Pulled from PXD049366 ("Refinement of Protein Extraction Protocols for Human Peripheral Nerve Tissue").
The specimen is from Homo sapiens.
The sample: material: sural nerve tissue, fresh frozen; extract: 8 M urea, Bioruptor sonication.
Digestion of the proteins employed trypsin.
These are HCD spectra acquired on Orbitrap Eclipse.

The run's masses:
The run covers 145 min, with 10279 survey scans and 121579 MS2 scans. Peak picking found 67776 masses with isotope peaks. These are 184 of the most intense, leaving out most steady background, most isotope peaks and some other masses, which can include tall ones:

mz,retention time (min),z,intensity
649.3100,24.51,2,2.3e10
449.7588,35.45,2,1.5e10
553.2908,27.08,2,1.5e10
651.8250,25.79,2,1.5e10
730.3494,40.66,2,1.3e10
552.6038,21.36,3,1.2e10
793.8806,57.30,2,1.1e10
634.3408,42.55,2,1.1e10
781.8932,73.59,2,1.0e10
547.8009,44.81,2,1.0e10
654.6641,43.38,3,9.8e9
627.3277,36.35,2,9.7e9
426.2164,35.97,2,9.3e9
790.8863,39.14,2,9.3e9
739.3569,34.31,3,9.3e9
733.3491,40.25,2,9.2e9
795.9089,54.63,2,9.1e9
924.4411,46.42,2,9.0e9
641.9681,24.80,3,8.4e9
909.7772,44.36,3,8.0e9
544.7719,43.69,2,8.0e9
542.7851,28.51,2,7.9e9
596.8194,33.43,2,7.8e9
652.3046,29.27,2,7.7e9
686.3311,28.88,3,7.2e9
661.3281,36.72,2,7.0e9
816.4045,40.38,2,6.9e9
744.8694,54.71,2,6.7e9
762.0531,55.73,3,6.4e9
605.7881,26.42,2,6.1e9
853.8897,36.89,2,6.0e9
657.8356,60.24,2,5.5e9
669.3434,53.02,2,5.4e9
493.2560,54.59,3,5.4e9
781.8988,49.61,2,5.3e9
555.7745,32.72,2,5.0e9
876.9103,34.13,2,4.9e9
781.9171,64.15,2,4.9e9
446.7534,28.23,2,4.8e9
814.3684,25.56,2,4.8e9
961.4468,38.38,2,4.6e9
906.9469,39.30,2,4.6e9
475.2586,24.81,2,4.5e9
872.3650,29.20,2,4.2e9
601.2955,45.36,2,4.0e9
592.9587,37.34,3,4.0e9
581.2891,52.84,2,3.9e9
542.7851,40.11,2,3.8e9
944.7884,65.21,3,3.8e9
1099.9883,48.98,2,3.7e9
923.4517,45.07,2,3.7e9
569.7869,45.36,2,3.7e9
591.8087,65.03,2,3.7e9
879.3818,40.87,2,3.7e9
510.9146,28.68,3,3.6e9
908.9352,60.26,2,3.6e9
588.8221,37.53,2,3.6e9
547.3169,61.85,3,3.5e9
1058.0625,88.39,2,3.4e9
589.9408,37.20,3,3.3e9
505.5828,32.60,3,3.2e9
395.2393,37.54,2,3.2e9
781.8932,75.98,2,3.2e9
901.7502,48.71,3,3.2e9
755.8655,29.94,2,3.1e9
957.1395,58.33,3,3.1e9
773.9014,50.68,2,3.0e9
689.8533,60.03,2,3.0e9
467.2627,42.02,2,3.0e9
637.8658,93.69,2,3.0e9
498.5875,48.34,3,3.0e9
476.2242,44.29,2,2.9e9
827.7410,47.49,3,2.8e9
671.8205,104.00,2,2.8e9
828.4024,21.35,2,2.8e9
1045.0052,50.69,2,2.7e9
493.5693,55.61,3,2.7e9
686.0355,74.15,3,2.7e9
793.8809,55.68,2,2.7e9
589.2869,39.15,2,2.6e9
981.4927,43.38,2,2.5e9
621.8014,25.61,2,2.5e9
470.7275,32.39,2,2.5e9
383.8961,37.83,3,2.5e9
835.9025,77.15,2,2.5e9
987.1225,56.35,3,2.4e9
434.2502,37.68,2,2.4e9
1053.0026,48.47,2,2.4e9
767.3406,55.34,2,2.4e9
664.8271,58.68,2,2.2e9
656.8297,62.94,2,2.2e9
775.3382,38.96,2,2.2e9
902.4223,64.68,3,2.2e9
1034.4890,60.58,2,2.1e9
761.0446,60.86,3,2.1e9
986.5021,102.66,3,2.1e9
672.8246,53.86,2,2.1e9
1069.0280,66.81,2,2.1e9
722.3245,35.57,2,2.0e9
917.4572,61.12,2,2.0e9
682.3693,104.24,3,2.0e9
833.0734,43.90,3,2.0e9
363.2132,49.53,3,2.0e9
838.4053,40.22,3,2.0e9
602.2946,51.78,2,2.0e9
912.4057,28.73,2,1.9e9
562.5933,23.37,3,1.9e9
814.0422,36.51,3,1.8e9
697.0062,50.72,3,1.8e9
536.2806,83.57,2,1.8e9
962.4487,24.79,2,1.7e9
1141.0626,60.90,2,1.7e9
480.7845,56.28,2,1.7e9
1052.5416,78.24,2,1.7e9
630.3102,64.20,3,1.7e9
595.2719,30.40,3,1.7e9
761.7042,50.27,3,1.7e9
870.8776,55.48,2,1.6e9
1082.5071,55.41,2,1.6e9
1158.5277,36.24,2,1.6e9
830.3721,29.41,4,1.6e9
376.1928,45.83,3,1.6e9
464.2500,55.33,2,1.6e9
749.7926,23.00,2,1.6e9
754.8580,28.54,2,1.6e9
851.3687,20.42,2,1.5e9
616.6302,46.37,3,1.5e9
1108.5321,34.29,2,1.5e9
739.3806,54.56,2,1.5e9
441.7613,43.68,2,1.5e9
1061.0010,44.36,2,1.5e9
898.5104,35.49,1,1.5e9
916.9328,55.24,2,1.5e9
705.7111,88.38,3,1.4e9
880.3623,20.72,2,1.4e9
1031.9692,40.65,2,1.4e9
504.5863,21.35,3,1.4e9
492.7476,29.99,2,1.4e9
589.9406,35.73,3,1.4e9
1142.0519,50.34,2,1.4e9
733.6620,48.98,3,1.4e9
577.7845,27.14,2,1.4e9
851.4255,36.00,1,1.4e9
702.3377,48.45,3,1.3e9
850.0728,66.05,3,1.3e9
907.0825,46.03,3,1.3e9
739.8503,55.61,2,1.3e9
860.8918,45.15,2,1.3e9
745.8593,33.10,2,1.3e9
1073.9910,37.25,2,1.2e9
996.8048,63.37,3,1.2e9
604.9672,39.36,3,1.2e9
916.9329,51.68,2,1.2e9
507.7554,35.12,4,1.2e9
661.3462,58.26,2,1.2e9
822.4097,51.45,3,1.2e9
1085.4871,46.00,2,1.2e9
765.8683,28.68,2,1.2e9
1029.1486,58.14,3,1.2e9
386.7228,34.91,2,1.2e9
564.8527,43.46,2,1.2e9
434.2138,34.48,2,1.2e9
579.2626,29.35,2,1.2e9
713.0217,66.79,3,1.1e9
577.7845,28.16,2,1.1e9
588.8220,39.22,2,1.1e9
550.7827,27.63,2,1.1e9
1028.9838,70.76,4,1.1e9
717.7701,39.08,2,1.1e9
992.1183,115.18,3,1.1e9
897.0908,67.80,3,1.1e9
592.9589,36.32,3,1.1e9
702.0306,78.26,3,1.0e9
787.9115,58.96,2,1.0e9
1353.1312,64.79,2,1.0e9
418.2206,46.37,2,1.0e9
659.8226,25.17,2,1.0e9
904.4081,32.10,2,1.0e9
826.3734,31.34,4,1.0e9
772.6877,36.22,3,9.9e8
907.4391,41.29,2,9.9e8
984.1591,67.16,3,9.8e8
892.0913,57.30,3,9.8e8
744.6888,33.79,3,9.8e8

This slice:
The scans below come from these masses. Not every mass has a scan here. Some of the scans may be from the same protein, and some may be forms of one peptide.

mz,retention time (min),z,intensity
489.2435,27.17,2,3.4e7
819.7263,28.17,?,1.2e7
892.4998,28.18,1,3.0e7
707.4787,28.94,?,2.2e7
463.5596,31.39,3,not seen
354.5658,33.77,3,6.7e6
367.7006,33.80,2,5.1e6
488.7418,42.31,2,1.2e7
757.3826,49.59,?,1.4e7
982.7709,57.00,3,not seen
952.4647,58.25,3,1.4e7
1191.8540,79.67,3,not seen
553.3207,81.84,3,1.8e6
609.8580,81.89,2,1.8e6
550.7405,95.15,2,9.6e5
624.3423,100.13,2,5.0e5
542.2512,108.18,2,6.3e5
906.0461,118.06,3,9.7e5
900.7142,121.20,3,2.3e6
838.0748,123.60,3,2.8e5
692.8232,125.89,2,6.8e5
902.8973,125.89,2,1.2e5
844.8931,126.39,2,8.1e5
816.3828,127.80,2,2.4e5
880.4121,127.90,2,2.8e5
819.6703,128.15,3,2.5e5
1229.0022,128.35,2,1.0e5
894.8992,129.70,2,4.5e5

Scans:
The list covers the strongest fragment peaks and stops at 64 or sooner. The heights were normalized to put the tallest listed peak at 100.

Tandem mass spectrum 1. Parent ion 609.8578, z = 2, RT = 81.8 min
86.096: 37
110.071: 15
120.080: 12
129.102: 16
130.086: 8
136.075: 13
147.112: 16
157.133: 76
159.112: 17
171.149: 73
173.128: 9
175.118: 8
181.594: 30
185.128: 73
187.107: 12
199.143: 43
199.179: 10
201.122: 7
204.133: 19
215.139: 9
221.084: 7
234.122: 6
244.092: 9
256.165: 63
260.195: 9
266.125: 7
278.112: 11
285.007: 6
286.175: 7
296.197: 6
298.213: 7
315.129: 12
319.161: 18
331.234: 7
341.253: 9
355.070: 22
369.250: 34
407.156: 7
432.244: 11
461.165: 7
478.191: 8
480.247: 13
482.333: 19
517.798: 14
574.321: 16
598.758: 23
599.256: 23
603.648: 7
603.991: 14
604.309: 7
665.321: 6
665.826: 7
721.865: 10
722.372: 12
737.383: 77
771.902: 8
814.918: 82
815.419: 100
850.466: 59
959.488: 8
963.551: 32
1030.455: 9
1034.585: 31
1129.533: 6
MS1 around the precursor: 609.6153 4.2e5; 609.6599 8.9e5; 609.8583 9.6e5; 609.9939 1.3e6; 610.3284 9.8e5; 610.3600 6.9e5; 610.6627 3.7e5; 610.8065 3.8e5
Peaks accounted for: immonium L/I = 86.096, y1-H2O+ = 129.102, y1-NH3+ = 130.086, immonium Y = 136.075, y1+ = 147.112, a2+ = 157.133, b2+ = 185.128, int(NE) = 244.092, b3+ = 256.165, y2+ = 260.195, int(YN) = 278.112, int(LAL) = 298.213, int(NEA) = 315.129, y3+ = 331.234, a4+ = 341.253, b4+ = 369.250, int(YNE) = 407.156, int(YNEA) = 478.191, b5+ = 482.333, y9++ = 517.798, y5+ = 574.321, y6+ = 737.383, y7+ = 850.466, y8+ = 963.551, y9+ = 1034.585
Putative IDs:
1. ALALIYNEALK (prob. 99%)
Source protein: Protein S100-A6 (S100A6, P06703)

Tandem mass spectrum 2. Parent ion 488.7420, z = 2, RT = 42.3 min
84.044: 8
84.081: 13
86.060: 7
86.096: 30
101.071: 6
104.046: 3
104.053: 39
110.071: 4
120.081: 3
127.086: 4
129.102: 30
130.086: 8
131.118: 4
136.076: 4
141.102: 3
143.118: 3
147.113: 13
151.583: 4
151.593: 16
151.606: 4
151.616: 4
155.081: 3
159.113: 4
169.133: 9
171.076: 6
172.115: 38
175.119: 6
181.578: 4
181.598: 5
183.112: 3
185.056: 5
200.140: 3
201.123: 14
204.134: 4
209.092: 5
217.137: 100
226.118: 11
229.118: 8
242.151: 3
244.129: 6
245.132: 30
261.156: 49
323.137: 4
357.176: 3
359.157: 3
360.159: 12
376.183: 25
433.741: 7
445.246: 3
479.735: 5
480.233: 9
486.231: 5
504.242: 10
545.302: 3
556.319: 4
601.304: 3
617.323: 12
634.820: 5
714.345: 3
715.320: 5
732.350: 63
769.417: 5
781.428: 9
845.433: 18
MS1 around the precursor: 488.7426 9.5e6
Peaks accounted for: immonium Q-NH3 = 84.044, immonium K-NH3 = 84.081, immonium L/I = 86.096, immonium Q = 101.071, immonium M = 104.053, y1-H2O+ = 129.102, y1-NH3+ = 130.086, y1+ = 147.113, int(LD-CO) = 201.123, a2+ = 217.137, int(LD) = 229.118, int(LQ) = 242.151, y2-NH3+ = 244.129, b2+ = 245.132, y2+ = 261.156, int(DLQ) = 357.176, y3-NH3+ = 359.157, b3+ = 360.159, y3+ = 376.183, precursor-H2O++ = 479.735, precursor-NH3++ = 480.233, y4-H2O+ = 486.231, y4+ = 504.242, b5+ = 601.304, y5+ = 617.323, y6-H2O+ = 714.345, y6-NH3+ = 715.320, y6+ = 732.350, y7+ = 845.433
Putative IDs:
1. MLDLQN[Deamidated]NK (prob. 95%)
Source protein: Asporin (ASPN, Q9BXN1)

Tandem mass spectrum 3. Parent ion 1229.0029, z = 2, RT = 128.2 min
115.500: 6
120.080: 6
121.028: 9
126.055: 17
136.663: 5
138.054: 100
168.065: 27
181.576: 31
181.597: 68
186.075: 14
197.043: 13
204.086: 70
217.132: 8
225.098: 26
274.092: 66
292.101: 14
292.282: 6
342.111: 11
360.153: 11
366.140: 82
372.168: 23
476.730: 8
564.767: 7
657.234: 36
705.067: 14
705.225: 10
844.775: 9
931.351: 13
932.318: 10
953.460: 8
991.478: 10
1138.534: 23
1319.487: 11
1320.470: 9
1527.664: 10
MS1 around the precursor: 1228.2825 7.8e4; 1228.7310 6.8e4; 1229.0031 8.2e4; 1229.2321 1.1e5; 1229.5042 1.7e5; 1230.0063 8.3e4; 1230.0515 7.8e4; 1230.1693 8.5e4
Peaks accounted for: immonium F = 120.080, b2+ = 225.098, y2+ = 342.111, b3+ = 372.168, y7+ = 931.351, b8+ = 991.478, b9+ = 1138.534, y10+ = 1319.487
Putative IDs:
1. SHFFPFDLFPMC[Carbamidomethyl]PFGC[Carbamidomethyl]QC[Carbamidomethyl]Y (prob. 85%)
2. something else (prob. 15%)
Source protein: Asporin (ASPN, Q9BXN1)

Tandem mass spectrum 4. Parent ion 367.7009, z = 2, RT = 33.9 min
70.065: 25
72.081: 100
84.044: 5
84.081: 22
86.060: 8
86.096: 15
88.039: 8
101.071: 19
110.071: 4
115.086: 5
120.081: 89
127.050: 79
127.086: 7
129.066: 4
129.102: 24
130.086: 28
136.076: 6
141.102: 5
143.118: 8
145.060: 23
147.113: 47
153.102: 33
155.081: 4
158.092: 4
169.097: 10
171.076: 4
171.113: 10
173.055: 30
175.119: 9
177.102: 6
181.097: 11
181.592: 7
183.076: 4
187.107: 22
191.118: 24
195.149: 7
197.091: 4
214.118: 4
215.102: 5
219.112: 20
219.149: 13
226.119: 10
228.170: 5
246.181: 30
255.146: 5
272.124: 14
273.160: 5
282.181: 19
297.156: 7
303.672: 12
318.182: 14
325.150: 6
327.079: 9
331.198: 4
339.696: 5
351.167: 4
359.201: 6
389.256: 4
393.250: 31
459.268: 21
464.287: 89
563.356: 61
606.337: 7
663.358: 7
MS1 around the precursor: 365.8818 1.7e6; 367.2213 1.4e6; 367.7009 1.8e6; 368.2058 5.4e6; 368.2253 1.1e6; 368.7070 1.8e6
Peaks accounted for: immonium L/I = 86.096, a2+ = 101.071, immonium F = 120.081, b2+ = 129.066, y1-NH3+ = 158.092, y1+ = 175.119, y5++ = 303.672, y4+ = 459.268, y5+ = 606.337, y6+ = 663.358
Putative IDs:
1. AGFGNLR (prob. 95%)
Source protein: Fibroleukin (FGL2, Q14314) (or a close relative)
Probably co-isolated: GDVAFVK/2 at m/z 368.21, with y1+ = 147.113, b2+ = 173.055, y2+ = 246.181, b3+ = 272.124, y3+ = 393.250, y4+ = 464.287, y5+ = 563.356

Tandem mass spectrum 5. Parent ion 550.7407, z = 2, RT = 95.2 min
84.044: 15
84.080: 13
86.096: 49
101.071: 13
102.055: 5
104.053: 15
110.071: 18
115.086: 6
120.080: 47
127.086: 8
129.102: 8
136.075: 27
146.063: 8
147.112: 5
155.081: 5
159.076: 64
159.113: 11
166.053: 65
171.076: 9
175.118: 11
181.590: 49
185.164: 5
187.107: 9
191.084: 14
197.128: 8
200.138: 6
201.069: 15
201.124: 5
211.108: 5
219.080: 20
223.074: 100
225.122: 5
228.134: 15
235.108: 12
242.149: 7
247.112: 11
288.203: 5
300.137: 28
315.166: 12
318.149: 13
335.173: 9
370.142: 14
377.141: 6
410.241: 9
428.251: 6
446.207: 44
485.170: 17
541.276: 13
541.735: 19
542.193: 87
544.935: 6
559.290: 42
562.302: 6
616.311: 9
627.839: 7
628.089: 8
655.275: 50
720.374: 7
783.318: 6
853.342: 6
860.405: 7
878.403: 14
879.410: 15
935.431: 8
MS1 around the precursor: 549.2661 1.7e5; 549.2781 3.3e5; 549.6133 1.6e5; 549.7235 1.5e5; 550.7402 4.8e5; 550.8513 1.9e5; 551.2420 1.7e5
Peaks accounted for: immonium Q-NH3 = 84.044, immonium L/I = 86.096, immonium Q = 101.071, y1-CH4SO+ = 102.055, immonium M = 104.053, immonium F = 120.080, y2-CH4SO+ = 159.076, int(SV-CO) = 159.113, y1+ = 166.053, int(SV) = 187.107, a2+ = 191.084, int(VQ-CO) = 200.138, b2-H2O+ = 201.069, b2+ = 219.080, y2+ = 223.074, int(VQ) = 228.134, int(QL) = 242.149, b3-H2O+ = 300.137, int(SVQ) = 315.166, b3+ = 318.149, y3+ = 370.142, int(SVQL) = 428.251, b4+ = 446.207, y4+ = 485.170, b5-H2O+ = 541.276, precursor-H2O++ = 541.735, y5+ = 542.193, b5+ = 559.290, b6+ = 616.311, y6+ = 655.275, b8+ = 878.403, b8+ isotope = 879.410, b9+ = 935.431
Putative IDs:
1. MSVQLGN[Deamidated]FGM[Oxidation] (prob. 99%)
Source protein: Asporin (ASPN, Q9BXN1)

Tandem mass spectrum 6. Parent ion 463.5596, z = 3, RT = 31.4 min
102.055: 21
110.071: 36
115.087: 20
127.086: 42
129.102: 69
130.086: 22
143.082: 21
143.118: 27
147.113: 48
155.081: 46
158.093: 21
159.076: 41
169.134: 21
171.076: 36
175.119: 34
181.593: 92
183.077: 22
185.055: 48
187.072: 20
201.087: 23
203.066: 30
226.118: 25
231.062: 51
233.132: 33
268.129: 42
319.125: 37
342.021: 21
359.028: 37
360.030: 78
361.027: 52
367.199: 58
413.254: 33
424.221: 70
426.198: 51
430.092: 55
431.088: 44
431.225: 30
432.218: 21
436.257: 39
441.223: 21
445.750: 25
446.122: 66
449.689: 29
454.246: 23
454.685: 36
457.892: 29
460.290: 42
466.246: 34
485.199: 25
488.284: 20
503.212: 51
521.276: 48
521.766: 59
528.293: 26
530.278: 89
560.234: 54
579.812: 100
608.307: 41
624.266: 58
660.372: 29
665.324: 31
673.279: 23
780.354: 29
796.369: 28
Peaks accounted for: immonium E = 102.055, y1-H2O+ = 129.102, y1-NH3+ = 130.086, y1+ = 147.113, a2+ = 203.066, b2+ = 231.062, precursor-NH3+++ = 457.892, y4+ = 460.290, y9++ = 466.246, y10-H2O++ = 521.276, y10-NH3++ = 521.766, y10++ = 530.278, y11++ = 579.812, y6+ = 660.372
Putative IDs:
1. DDVQAAEAEANKK (prob. 99%)
Source protein: Neuromodulin (GAP43, P17677)

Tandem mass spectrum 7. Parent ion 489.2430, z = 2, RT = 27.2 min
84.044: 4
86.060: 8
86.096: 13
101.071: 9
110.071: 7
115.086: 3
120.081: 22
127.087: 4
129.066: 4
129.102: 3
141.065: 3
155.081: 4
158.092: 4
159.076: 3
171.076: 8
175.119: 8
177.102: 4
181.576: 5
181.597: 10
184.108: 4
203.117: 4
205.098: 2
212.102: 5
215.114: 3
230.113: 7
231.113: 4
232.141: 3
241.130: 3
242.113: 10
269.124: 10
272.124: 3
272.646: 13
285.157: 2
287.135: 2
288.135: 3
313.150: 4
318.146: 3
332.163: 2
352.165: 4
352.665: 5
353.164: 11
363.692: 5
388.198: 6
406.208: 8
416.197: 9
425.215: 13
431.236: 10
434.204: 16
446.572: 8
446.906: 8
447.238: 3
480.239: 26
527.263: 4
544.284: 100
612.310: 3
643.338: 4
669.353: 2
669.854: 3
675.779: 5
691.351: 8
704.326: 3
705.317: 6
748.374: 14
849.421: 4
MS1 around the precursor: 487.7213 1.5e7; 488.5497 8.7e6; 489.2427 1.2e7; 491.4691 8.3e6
Peaks accounted for: a2+ = 101.071, immonium F = 120.081, int(PG-CO) = 127.087, b2+ = 129.066, int(TG-H2O) = 141.065, int(PG) = 155.081, y1-NH3+ = 158.092, int(TG) = 159.076, y1+ = 175.119, int(GF-CO) = 177.102, int(GF) = 205.098, b3-H2O+ = 212.102, y2-NH3+ = 215.114, b3+ = 230.113, y2+ = 232.141, int(PGS) = 242.113, b4-H2O+ = 269.124, y6++ = 272.646, b4+ = 287.135, int(PGSA) = 313.150, a5+ = 406.208, b5-H2O+ = 416.197, y9++ = 425.215, b5+ = 434.204, precursor-H2O++ = 480.239, y6+ = 544.284, y7+ = 691.351, y8+ = 748.374, y9+ = 849.421
Putative IDs:
1. GATGFPGSAGR (prob. 99%)
Source protein: Collagen alpha-2(V) chain (COL5A2, P05997)

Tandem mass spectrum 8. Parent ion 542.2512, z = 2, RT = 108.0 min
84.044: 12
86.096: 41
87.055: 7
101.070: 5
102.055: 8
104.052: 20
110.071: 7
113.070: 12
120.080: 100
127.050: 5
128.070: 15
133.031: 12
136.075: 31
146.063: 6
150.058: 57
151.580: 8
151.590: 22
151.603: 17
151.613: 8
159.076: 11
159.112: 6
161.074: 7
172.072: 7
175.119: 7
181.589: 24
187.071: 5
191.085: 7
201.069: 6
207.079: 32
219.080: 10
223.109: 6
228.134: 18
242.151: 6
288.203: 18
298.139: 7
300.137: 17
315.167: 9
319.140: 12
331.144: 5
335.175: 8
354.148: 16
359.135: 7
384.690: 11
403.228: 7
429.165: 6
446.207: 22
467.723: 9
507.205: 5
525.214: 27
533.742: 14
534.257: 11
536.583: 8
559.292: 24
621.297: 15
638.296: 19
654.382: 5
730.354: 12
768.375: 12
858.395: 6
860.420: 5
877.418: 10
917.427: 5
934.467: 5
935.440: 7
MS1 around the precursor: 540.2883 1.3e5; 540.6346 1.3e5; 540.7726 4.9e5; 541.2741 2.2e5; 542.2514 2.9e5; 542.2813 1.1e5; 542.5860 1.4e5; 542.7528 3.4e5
Against scan 5, the neutral mass is about 16.98 Da lighter. The peaks in common include scan 5's b2+, b4+ and b5+. Moved by the same mass: scan 5's y5+ to 525.214, y6+ to 638.296.
Peaks accounted for: immonium Q-NH3 = 84.044, immonium L/I = 86.096, immonium N = 87.055, immonium Q = 101.070, immonium M = 104.052, immonium F = 120.080, y1+ = 150.058, int(GN) = 172.072, a2+ = 191.085, b2-H2O+ = 201.069, y2+ = 207.079, b2+ = 219.080, int(VQ) = 228.134, int(QL) = 242.151, b3-H2O+ = 300.137, int(SVQ) = 315.167, int(GNF) = 319.140, y3+ = 354.148, b4+ = 446.207, y5+ = 525.214, precursor-NH3++ = 533.742, b5+ = 559.292, y6+ = 638.296, b7+ = 730.354, b8+ = 877.418
Putative IDs:
1. MSVQLGNFGM (prob. 99%)
Source protein: Asporin (ASPN, Q9BXN1)

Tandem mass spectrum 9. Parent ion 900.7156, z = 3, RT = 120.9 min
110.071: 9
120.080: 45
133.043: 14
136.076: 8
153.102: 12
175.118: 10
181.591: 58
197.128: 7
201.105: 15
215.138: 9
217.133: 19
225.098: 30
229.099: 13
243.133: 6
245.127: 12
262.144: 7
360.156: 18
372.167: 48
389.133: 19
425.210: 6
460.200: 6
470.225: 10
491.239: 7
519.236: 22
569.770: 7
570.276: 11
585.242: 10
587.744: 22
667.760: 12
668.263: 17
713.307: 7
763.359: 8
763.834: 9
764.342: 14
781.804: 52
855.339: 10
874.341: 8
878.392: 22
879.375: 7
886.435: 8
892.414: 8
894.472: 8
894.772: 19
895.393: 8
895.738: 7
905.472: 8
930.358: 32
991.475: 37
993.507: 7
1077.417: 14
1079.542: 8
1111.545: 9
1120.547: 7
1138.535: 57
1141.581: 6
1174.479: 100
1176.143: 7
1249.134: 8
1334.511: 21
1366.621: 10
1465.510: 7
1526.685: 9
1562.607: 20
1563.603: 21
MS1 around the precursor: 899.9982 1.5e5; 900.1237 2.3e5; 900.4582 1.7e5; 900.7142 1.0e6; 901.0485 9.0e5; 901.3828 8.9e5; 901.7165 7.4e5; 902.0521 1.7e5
Compared with scan 3, this peptide measures about 243.13 Da heavier. Shared peaks include that scan's b2+, b3+, b8+ and b9+. Moved by the same mass: that scan's y2+ to 585.242 (y4+ here), y7+ to 1174.479 (y9+ here), y10+ to 1562.607 (y12+ here).
Peaks accounted for: immonium H = 110.071, immonium F = 120.080, immonium C(cam) = 133.043, immonium Y = 136.076, y1+ = 175.118, int(PM-CO) = 201.105, b2+ = 225.098, int(PM) = 229.099, y2-NH3+ = 245.127, int(PFD) = 360.156, b3+ = 372.167, int(PMC[Carbamidomethyl]) = 389.133, y3+ = 425.210, a4+ = 491.239, b4+ = 519.236, b9++ = 569.770, y4+ = 585.242, y9++ = 587.744, y10++ = 667.760, y10++ isotope = 668.263, y5+ = 713.307, b6+ = 763.359, b12++ = 763.834, b12++ isotope = 764.342, y12++ = 781.804, y13++ = 855.339, b7+ = 878.392, y7+ = 930.358, b8+ = 991.475, y8+ = 1077.417, b9+ = 1138.535, y9+ = 1174.479, y10+ = 1334.511, b11+ = 1366.621, b12+ = 1526.685, y12+ = 1562.607, y12+ isotope = 1563.603
Putative IDs:
1. SHFFPFDLFPMC[Carbamidomethyl]PFGC[Carbamidomethyl]QC[Carbamidomethyl]YSR (prob. 99%)
Source protein: Asporin (ASPN, Q9BXN1)

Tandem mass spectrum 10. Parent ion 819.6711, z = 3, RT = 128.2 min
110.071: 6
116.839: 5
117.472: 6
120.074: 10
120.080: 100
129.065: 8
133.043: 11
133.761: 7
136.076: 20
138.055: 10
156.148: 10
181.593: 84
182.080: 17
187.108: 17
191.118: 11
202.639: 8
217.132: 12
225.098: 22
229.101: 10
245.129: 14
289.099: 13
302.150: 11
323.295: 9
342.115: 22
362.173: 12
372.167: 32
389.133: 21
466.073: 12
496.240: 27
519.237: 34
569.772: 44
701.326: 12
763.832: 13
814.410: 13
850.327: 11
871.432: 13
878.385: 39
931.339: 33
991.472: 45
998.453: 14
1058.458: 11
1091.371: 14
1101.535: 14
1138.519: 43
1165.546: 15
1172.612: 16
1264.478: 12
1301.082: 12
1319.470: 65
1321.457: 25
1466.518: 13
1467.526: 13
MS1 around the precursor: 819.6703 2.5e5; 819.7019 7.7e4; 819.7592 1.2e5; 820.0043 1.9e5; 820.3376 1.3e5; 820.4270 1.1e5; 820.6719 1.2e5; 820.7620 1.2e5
Same neutral mass as scan 3, at another charge and at about the same time. Recurring here: that scan's b2+, b3+, b8+, b9+, y2+, y7+ and y10+.
Peaks accounted for: immonium H = 110.071, immonium F = 120.080, immonium C(cam) = 133.043, immonium Y = 136.076, y1+ = 182.080, int(FP-CO) = 217.132, b2+ = 225.098, int(PM) = 229.101, int(FP) = 245.129, int(C[Carbamidomethyl]Q) = 289.099, int(PFG) = 302.150, y2+ = 342.115, b3+ = 372.167, int(PMC[Carbamidomethyl]) = 389.133, b8++ = 496.240, b4+ = 519.237, b9++ = 569.772, b12++ = 763.832, b7+ = 878.385, y7+ = 931.339, b8+ = 991.472, b17++ = 1058.458, y8+ = 1091.371, b9+ = 1138.519, y10+ = 1319.470, y11+ = 1466.518, y11+ isotope = 1467.526
Putative IDs:
1. SHFFPFDLFPMC[Carbamidomethyl]PFGC[Carbamidomethyl]QC[Carbamidomethyl]Y (prob. 99%)
Source protein: Asporin (ASPN, Q9BXN1)

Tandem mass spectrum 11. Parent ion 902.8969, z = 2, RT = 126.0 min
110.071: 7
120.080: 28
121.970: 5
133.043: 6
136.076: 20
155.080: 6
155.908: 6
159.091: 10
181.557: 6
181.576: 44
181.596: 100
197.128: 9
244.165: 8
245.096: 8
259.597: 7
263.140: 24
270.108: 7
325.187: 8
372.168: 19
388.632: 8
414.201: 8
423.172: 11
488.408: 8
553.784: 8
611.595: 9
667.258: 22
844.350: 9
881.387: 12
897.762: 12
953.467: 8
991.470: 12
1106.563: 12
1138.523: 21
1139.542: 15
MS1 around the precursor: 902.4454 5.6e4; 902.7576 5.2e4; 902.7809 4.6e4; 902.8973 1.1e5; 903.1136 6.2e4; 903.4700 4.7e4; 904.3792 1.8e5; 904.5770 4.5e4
Relative to scan 3, this peptide measures about 652.21 Da lighter. Shared peaks include that scan's b3+, b8+ and b9+.
Peaks accounted for: immonium H = 110.071, immonium F = 120.080, immonium C(cam) = 133.043, y2+ = 263.140, b3+ = 372.168, y3+ = 423.172, y5+ = 667.258, b8+ = 991.470, b9+ = 1138.523
Putative IDs:
1. SHFFPFDLFPM[Oxidation]C[Carbamidomethyl]PF (prob. 60%)
2. SHFFPFDLFP[Oxidation]MC[Carbamidomethyl]PF (prob. 25%)
3. something else (prob. 15%)
These differ only in where the modification sits.
Source protein: Asporin (ASPN, Q9BXN1)

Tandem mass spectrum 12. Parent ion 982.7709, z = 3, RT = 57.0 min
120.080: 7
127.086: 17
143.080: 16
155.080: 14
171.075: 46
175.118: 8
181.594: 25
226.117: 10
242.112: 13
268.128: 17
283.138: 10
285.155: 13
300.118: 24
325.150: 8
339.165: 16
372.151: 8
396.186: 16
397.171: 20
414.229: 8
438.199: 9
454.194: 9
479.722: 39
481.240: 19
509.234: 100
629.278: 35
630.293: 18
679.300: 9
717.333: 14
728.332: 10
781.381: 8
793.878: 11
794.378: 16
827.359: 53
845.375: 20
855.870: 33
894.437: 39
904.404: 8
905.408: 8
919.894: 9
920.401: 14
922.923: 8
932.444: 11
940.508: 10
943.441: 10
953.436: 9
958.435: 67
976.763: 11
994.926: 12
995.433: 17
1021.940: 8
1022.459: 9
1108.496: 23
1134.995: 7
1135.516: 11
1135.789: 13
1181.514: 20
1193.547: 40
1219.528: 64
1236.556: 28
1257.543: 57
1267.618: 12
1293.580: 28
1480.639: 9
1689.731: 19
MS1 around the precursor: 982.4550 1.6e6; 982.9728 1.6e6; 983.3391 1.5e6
Peaks accounted for: immonium F = 120.080, y1+ = 175.118, b16++ = 855.870, b17++ = 919.894, b17++ isotope = 920.401, precursor-H2O+++ = 976.763, y10+ = 1108.496, y21++ = 1181.514, y11-NH3+ = 1219.528, y11+ = 1236.556
Putative IDs:
1. DAGMPIQGQPCFCKYAQGADSVEPMFR (prob. 55%)
2. something else (prob. 45%)
Source protein: Protein argonaute-2 (AGO2, Q9UKV8) (or a close relative), if the peptide is right

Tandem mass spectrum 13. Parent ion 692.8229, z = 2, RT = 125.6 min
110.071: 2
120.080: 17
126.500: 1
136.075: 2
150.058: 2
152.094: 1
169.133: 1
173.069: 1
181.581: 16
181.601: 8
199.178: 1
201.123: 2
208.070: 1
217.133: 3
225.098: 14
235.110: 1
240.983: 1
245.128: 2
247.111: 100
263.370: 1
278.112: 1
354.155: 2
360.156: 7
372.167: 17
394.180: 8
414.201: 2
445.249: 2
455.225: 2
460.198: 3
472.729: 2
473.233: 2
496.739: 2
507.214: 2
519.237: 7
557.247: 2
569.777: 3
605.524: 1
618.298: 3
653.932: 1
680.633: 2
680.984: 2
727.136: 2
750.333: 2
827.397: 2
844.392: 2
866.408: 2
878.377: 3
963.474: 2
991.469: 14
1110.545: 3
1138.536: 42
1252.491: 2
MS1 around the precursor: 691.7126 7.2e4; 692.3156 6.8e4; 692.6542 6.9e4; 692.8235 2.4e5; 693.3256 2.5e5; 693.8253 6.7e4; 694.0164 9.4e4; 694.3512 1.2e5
Compared with scan 3, this peptide measures about 1072.36 Da lighter. Shared peaks include scan 3's b2+, b3+, b8+ and b9+.
Peaks accounted for: immonium H = 110.071, immonium F = 120.080, y1+ = 150.058, int(FP-CO) = 217.133, b2+ = 225.098, int(FP) = 245.128, y2+ = 247.111, b3-H2O+ = 354.155, int(PFD) = 360.156, b3+ = 372.167, y3+ = 394.180, b4+ = 519.237, b9++ = 569.777, b10++ = 618.298, y7+ = 866.408, b7+ = 878.377, a8+ = 963.474, b8+ = 991.469, a9+ = 1110.545, b9+ = 1138.536
Putative IDs:
1. SHFFPFDLFPM (prob. 99%)
Source protein: Asporin (ASPN, Q9BXN1)

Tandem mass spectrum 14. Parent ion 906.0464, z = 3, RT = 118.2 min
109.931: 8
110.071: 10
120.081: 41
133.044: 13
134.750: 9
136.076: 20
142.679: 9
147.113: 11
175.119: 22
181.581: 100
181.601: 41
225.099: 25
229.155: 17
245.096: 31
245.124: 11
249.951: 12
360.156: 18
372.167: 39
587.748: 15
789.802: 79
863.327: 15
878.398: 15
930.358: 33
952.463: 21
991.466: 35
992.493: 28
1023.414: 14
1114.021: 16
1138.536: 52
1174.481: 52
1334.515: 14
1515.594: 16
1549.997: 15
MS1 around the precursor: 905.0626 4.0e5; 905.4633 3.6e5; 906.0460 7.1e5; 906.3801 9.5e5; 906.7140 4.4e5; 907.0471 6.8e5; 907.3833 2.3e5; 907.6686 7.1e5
Against scan 9, this peptide measures about 15.99 Da heavier. Recurring here: that scan's b7+, b8+, b9+, y1+, y7+, y9+, y9++ and y10+. Moved by the same mass, divided by the ion's charge: that scan's y12++ to 789.802, y13++ to 863.327.
Peaks accounted for: immonium H = 110.071, immonium F = 120.081, immonium C(cam) = 133.044, immonium Y = 136.076, y1+ = 175.119, b2+ = 225.099, int(PM[Oxidation]) = 245.096, y2-NH3+ = 245.124, int(PFD) = 360.156, b3+ = 372.167, y9++ = 587.748, y12++ = 789.802, y13++ = 863.327, b7+ = 878.398, y7+ = 930.358, b8+ = 991.466, b9+ = 1138.536, y9+ = 1174.481, y10+ = 1334.515
Putative IDs:
1. SHFFPFDLFPM[Oxidation]C[Carbamidomethyl]PFGC[Carbamidomethyl]QC[Carbamidomethyl]YSR (prob. 90%)
Source protein: Asporin (ASPN, Q9BXN1)

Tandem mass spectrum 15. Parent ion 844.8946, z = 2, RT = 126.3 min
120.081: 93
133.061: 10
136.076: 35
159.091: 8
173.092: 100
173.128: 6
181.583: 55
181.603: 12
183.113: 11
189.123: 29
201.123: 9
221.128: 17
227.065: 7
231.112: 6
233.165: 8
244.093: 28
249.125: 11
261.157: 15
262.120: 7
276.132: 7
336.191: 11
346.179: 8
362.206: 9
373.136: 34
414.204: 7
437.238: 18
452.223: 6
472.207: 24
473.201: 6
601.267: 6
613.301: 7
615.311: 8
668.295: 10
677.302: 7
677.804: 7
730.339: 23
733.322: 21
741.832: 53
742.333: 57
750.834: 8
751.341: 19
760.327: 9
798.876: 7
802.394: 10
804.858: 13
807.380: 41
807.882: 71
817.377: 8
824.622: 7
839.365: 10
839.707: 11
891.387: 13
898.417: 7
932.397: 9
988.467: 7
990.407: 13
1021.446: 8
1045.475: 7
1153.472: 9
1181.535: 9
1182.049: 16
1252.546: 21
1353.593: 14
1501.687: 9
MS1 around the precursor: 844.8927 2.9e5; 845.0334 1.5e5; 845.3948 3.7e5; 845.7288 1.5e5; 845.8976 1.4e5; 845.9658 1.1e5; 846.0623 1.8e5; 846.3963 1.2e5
Peaks accounted for: immonium F = 120.081, immonium Y = 136.076, y2+ = 189.123, b2-NH3+ = 227.065, b2+ = 244.093, y3+ = 336.191, int(TFL) = 362.206, b3+ = 373.136, y4+ = 437.238, b4+ = 472.207, b6+ = 733.322, b8+ = 990.407, b9+ = 1153.472, b10+ = 1252.546, b11+ = 1353.593
Putative IDs:
1. DQEVNFQEYVTFLG (prob. 99%)
Source protein: Protein S100-A6 (S100A6, P06703)

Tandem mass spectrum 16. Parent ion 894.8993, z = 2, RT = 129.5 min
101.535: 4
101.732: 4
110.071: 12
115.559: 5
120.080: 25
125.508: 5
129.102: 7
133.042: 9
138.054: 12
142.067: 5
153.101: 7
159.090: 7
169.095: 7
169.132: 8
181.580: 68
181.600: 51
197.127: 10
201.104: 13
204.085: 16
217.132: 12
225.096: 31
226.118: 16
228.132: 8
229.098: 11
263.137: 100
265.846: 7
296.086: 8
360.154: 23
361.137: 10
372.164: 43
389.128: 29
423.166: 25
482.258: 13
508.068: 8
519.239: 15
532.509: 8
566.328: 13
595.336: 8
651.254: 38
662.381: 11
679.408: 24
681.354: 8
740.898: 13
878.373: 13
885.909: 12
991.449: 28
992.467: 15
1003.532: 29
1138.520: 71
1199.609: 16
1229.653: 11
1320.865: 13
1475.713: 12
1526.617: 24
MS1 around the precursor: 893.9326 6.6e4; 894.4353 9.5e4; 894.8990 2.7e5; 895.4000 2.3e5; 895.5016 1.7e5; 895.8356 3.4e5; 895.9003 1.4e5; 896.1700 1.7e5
Relative to scan 13, the neutral mass is about 404.15 Da heavier. Shared peaks include that scan's b2+, b3+, b4+, b7+, b8+ and b9+. Moved by the same mass: that scan's y2+ to 651.254 (y5+ here).
Peaks accounted for: immonium H = 110.071, immonium F = 120.080, immonium C(cam) = 133.042, int(PM-CO) = 201.104, b2+ = 225.096, int(PM) = 229.098, y2+ = 263.137, int(PFD) = 360.154, b3+ = 372.164, int(PMC[Carbamidomethyl]) = 389.128, y3+ = 423.166, b4+ = 519.239, y5+ = 651.254, b7+ = 878.373, b8+ = 991.449, b9+ = 1138.520, b12+ = 1526.617
Putative IDs:
1. SHFFPFDLFPMC[Carbamidomethyl]PF (prob. 99%)
Source protein: Asporin (ASPN, Q9BXN1)

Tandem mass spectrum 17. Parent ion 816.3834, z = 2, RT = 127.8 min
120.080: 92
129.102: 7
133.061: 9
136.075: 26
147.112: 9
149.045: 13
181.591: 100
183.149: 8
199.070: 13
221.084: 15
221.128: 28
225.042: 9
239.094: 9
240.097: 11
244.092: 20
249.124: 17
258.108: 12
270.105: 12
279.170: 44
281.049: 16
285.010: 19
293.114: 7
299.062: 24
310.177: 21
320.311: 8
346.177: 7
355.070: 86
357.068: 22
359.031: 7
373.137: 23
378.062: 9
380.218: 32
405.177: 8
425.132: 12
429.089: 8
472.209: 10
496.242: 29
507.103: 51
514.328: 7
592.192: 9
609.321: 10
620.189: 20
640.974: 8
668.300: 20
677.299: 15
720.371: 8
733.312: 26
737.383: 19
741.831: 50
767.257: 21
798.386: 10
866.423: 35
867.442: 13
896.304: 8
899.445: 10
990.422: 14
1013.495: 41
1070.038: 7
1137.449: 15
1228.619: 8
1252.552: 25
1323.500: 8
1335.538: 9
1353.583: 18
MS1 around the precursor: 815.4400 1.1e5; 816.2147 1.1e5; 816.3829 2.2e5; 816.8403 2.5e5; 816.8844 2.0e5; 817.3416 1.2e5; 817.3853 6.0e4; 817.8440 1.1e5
Against scan 15, this peptide measures about 57.02 Da lighter. Shared peaks include that scan's b2+, b3+, b4+, b6+, b8+, b10+ and b11+. Moved by the same mass: scan 15's y3+ to 279.170 (y2+ here), y4+ to 380.218 (y3+ here).
Peaks accounted for: immonium F = 120.080, immonium Y = 136.075, b2+ = 244.092, y2+ = 279.170, b3+ = 373.137, y3+ = 380.218, int(FQE) = 405.177, b4+ = 472.209, b6+ = 733.312, y7+ = 899.445, b8+ = 990.422, b10+ = 1252.552, b11+ = 1353.583
Putative IDs:
1. DQEVNFQEYVTFL (prob. 99%)
Source protein: Protein S100-A6 (S100A6, P06703)

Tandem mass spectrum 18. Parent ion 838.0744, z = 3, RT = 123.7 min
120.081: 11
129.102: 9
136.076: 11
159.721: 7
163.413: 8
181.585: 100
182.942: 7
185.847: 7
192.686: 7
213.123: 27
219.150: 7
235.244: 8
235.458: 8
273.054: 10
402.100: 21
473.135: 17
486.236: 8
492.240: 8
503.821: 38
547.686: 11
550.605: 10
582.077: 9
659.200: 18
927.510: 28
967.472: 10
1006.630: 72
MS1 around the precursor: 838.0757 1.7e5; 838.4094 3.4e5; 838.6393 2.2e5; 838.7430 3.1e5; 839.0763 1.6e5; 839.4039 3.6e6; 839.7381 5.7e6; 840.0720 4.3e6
Peaks accounted for: y1-H2O+ = 129.102, immonium Y = 136.076, b2+ = 273.054, b3+ = 402.100, b4+ = 473.135, y9++ = 503.821, b6+ = 659.200, y16++ = 927.510, y9+ = 1006.630
Putative IDs:
1. C[Pyro-carbamidomethyl]EEAGEC[Carbamidomethyl]PYQVSLPPLTIQLPK (prob. 40%)
2. something else (prob. 60%)
Source protein: Fibroleukin (FGL2, Q14314), if the peptide is right

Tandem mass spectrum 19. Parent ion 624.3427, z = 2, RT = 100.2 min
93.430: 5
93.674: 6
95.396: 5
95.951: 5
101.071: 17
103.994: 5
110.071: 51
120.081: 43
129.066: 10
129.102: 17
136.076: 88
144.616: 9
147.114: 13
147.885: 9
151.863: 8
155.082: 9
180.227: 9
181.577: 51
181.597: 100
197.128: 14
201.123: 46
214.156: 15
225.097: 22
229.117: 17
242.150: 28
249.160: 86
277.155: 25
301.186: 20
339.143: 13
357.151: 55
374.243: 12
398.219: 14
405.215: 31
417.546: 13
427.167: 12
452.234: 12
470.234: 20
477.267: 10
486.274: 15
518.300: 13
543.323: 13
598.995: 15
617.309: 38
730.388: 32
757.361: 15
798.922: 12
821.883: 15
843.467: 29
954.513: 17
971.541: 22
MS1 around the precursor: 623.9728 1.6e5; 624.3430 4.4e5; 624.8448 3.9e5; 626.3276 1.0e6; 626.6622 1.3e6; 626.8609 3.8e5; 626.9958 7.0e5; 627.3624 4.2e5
Peaks accounted for: immonium Q = 101.071, immonium H = 110.071, immonium F = 120.081, immonium Y = 136.076, int(LQ-CO) = 214.156, int(HS) = 225.097, int(LQ) = 242.150, a2+ = 249.160, b2+ = 277.155, y3-H2O+ = 339.143, y3+ = 357.151, int(IIF) = 374.243, int(FLH) = 398.219, b3+ = 405.215, y4-H2O+ = 452.234, y4+ = 470.234, y8-H2O++ = 477.267, y8++ = 486.274, b4+ = 518.300, y5+ = 617.309, y6+ = 730.388, y7+ = 843.467, y8-NH3+ = 954.513, y8+ = 971.541
Putative IDs:
1. YLQIIFLHSN (prob. 99%)
Source protein: Asporin (ASPN, Q9BXN1)

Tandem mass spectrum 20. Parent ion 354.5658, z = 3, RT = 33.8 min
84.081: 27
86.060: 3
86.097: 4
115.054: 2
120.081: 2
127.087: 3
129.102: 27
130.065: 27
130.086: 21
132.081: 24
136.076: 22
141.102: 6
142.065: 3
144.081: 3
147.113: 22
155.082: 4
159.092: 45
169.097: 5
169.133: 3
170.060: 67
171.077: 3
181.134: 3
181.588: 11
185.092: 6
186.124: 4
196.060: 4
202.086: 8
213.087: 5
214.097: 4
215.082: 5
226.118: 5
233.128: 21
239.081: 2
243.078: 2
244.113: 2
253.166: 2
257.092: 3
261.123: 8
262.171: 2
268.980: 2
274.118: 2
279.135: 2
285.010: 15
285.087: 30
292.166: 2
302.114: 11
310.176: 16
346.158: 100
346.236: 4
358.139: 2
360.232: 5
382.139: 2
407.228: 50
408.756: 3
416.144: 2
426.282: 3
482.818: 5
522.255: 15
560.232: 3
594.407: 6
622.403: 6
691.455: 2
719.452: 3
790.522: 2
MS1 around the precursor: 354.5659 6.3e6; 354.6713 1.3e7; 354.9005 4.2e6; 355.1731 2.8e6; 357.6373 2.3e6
Peaks accounted for: immonium K-NH3 = 84.081, immonium L/I = 86.097, a2+ = 127.087, y1-H2O+ = 129.102, y1-NH3+ = 130.086, y1+ = 147.113, b2+ = 155.082, b5-H2O++ = 253.166, b5++ = 262.171, b7++ = 360.232, b8++ = 408.756, y9++ = 482.818, b7+ = 719.452
Putative IDs:
1. PGVIRPVPVK (prob. 80%)
2. something else (prob. 20%)
Source protein: Muscular LMNA-interacting protein (MLIP, Q5VWP3), if the peptide is right

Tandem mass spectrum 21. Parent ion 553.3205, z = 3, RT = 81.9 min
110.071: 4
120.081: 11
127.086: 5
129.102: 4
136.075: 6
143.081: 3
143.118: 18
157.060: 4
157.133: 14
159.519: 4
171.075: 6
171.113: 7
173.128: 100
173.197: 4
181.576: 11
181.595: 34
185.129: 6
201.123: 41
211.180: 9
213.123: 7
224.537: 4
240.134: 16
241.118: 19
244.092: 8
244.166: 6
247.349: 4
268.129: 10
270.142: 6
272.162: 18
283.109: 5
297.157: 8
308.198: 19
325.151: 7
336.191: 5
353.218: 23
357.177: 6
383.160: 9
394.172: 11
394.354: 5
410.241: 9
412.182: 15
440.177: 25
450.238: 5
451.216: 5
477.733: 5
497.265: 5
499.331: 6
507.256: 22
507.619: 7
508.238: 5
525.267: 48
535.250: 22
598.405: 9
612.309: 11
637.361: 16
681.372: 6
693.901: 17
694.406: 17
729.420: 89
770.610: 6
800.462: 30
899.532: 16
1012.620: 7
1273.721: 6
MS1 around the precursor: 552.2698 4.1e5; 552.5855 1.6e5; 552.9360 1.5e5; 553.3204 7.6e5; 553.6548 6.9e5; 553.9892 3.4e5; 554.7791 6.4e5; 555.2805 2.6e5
Peaks accounted for: y1-H2O+ = 129.102, int(LA-CO) = 157.133, a2+ = 173.128, int(LA) = 185.129, b2+ = 201.123, y2+ = 244.166, b3+ = 272.162, y4+ = 499.331, y5+ = 598.405, y12++ = 637.361, y13++ = 693.901, y13++ isotope = 694.406, y14++ = 729.420, y7+ = 800.462, y8+ = 899.532, y9+ = 1012.620, y12+ = 1273.721
Putative IDs:
1. SLAISSSLVSDVVRPK (prob. 99%)
Source protein: Muscular LMNA-interacting protein (MLIP, Q5VWP3)

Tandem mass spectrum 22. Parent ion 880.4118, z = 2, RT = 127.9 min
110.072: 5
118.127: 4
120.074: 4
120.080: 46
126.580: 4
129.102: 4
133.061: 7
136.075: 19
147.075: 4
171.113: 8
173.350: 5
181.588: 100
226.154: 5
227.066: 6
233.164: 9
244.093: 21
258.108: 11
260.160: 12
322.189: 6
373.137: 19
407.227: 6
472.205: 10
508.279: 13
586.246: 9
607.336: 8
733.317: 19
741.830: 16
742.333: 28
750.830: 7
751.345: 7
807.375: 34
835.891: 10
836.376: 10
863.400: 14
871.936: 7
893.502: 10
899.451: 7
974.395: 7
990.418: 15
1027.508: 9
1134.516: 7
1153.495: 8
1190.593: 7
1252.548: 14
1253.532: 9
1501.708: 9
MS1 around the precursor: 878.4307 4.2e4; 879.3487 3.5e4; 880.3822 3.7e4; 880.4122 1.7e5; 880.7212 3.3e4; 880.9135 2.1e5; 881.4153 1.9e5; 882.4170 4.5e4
Against scan 15, this peptide measures about 71.03 Da heavier. Recurring here: scan 15's b2+, b3+, b4+, b6+, b8+, b9+ and b10+. Moved by the same mass: that scan's y2+ to 260.160 (y3+ here), y3+ to 407.227 (y4+ here), y4+ to 508.279 (y5+ here).
Peaks accounted for: immonium F = 120.080, immonium Y = 136.075, y2+ = 147.075, int(LG) = 171.113, b2-NH3+ = 227.066, b2+ = 244.093, int(QE) = 258.108, y3+ = 260.160, b3+ = 373.137, y4+ = 407.227, b4+ = 472.205, y5+ = 508.279, b5+ = 586.246, y6+ = 607.336, b6+ = 733.317, y8+ = 899.451, b8+ = 990.418, y9+ = 1027.508, b9+ = 1153.495, b10+ = 1252.548
Putative IDs:
1. DQEVNFQEYVTFLGA (prob. 99%)
Source protein: Protein S100-A6 (S100A6, P06703)

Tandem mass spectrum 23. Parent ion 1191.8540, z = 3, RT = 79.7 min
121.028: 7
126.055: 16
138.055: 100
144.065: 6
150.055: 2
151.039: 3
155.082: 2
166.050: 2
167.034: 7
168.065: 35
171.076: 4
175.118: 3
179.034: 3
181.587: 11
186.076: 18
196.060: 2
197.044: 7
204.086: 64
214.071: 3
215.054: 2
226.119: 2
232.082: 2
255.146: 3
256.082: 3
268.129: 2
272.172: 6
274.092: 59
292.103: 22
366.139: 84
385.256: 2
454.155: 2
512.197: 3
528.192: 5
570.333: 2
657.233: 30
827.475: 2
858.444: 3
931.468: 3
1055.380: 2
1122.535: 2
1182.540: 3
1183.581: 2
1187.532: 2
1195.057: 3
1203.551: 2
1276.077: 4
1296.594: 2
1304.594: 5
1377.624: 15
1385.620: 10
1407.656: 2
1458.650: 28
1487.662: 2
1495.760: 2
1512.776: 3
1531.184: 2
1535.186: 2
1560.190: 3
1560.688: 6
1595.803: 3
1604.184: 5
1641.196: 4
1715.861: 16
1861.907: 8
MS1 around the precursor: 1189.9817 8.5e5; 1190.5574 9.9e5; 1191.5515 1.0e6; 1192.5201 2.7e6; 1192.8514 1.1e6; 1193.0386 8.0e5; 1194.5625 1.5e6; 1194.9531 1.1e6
Peaks accounted for: ox HexNAc fragment = 138.055, ox HexNAc fragment = 144.065, ox HexNAc-2H2O = 168.065, y1+ = 175.118, ox HexNAc-H2O = 186.076, ox HexNAc = 204.086, y2-NH3+ = 255.146, y2+ = 272.172, ox NeuAc-H2O = 274.092, ox NeuAc = 292.103, ox HexHexNAc = 366.139, y3+ = 385.256, ox HexHexNAcFuc = 512.197, ox Hex2HexNAc = 528.192, y5+ = 570.333, ox HexHexNAcNeuAc = 657.233, y8+ = 827.475, Y1++ = 858.444, Y1+Fuc++ = 931.468, Y1+ = 1715.861
Putative IDs:
1. ITDIEN[Glycan:HexNAc4Hex5Fuc1NeuAc1]GSLANIPR isolated at M+1 (prob. 90%)
Source protein: Asporin (ASPN, Q9BXN1)

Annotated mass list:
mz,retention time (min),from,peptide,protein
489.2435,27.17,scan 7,GATGFPGSAGR,COL5A2
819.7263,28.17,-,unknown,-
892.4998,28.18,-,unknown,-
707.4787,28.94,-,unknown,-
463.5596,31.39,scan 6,DDVQAAEAEANKK,GAP43
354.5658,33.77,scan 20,PGVIRPVPVK (uncertain),"MLIP, if the peptide is right"
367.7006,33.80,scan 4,AGFGNLR,FGL2 (or a close relative)
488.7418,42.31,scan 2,MLDLQN[Deamidated]NK,ASPN
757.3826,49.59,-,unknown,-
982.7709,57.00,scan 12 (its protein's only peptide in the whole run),DAGMPIQGQPCFCKYAQGADSVEPMFR (uncertain),"AGO2 (or a close relative), if the peptide is right (rests on one peptide)"
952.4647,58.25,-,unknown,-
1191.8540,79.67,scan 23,ITDIEN[Glycan:HexNAc4Hex5Fuc1NeuAc1]GSLANIPR isolated at M+1,ASPN
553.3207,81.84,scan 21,SLAISSSLVSDVVRPK,MLIP
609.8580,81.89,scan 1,ALALIYNEALK,S100A6
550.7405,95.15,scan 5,MSVQLGN[Deamidated]FGM[Oxidation],ASPN
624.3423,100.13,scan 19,YLQIIFLHSN,ASPN
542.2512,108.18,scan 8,MSVQLGNFGM,ASPN
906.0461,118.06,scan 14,SHFFPFDLFPM[Oxidation]C[Carbamidomethyl]PFGC[Carbamidomethyl]QC[Carbamidomethyl]YSR,ASPN
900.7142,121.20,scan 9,SHFFPFDLFPMC[Carbamidomethyl]PFGC[Carbamidomethyl]QC[Carbamidomethyl]YSR,ASPN
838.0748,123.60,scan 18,C[Pyro-carbamidomethyl]EEAGEC[Carbamidomethyl]PYQVSLPPLTIQLPK (only a guess),"FGL2, if the peptide is right"
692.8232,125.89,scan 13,SHFFPFDLFPM,ASPN
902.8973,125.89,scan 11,SHFFPFDLFPM[Oxidation]C[Carbamidomethyl]PF (site uncertain),ASPN
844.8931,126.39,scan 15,DQEVNFQEYVTFLG,S100A6
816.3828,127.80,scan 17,DQEVNFQEYVTFL,S100A6
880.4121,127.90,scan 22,DQEVNFQEYVTFLGA,S100A6
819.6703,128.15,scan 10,SHFFPFDLFPMC[Carbamidomethyl]PFGC[Carbamidomethyl]QC[Carbamidomethyl]Y,ASPN
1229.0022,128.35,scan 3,SHFFPFDLFPMC[Carbamidomethyl]PFGC[Carbamidomethyl]QC[Carbamidomethyl]Y,ASPN
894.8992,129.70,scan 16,SHFFPFDLFPMC[Carbamidomethyl]PF,ASPN

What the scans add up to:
- Scans 1, 15, 17 and 22: 4 peptides of Protein S100-A6 (S100A6, P06703). These scans cover residues 65-89 of its 90 residues.
- Scans 2, 3, 5, 8, 9, 10, 11, 13, 14, 16, 19 and 23: 8 peptides of Asporin (ASPN, Q9BXN1). These scans cover residues 64-84, 106-113, 277-290, 313-322 and 371-380 of its 380 residues.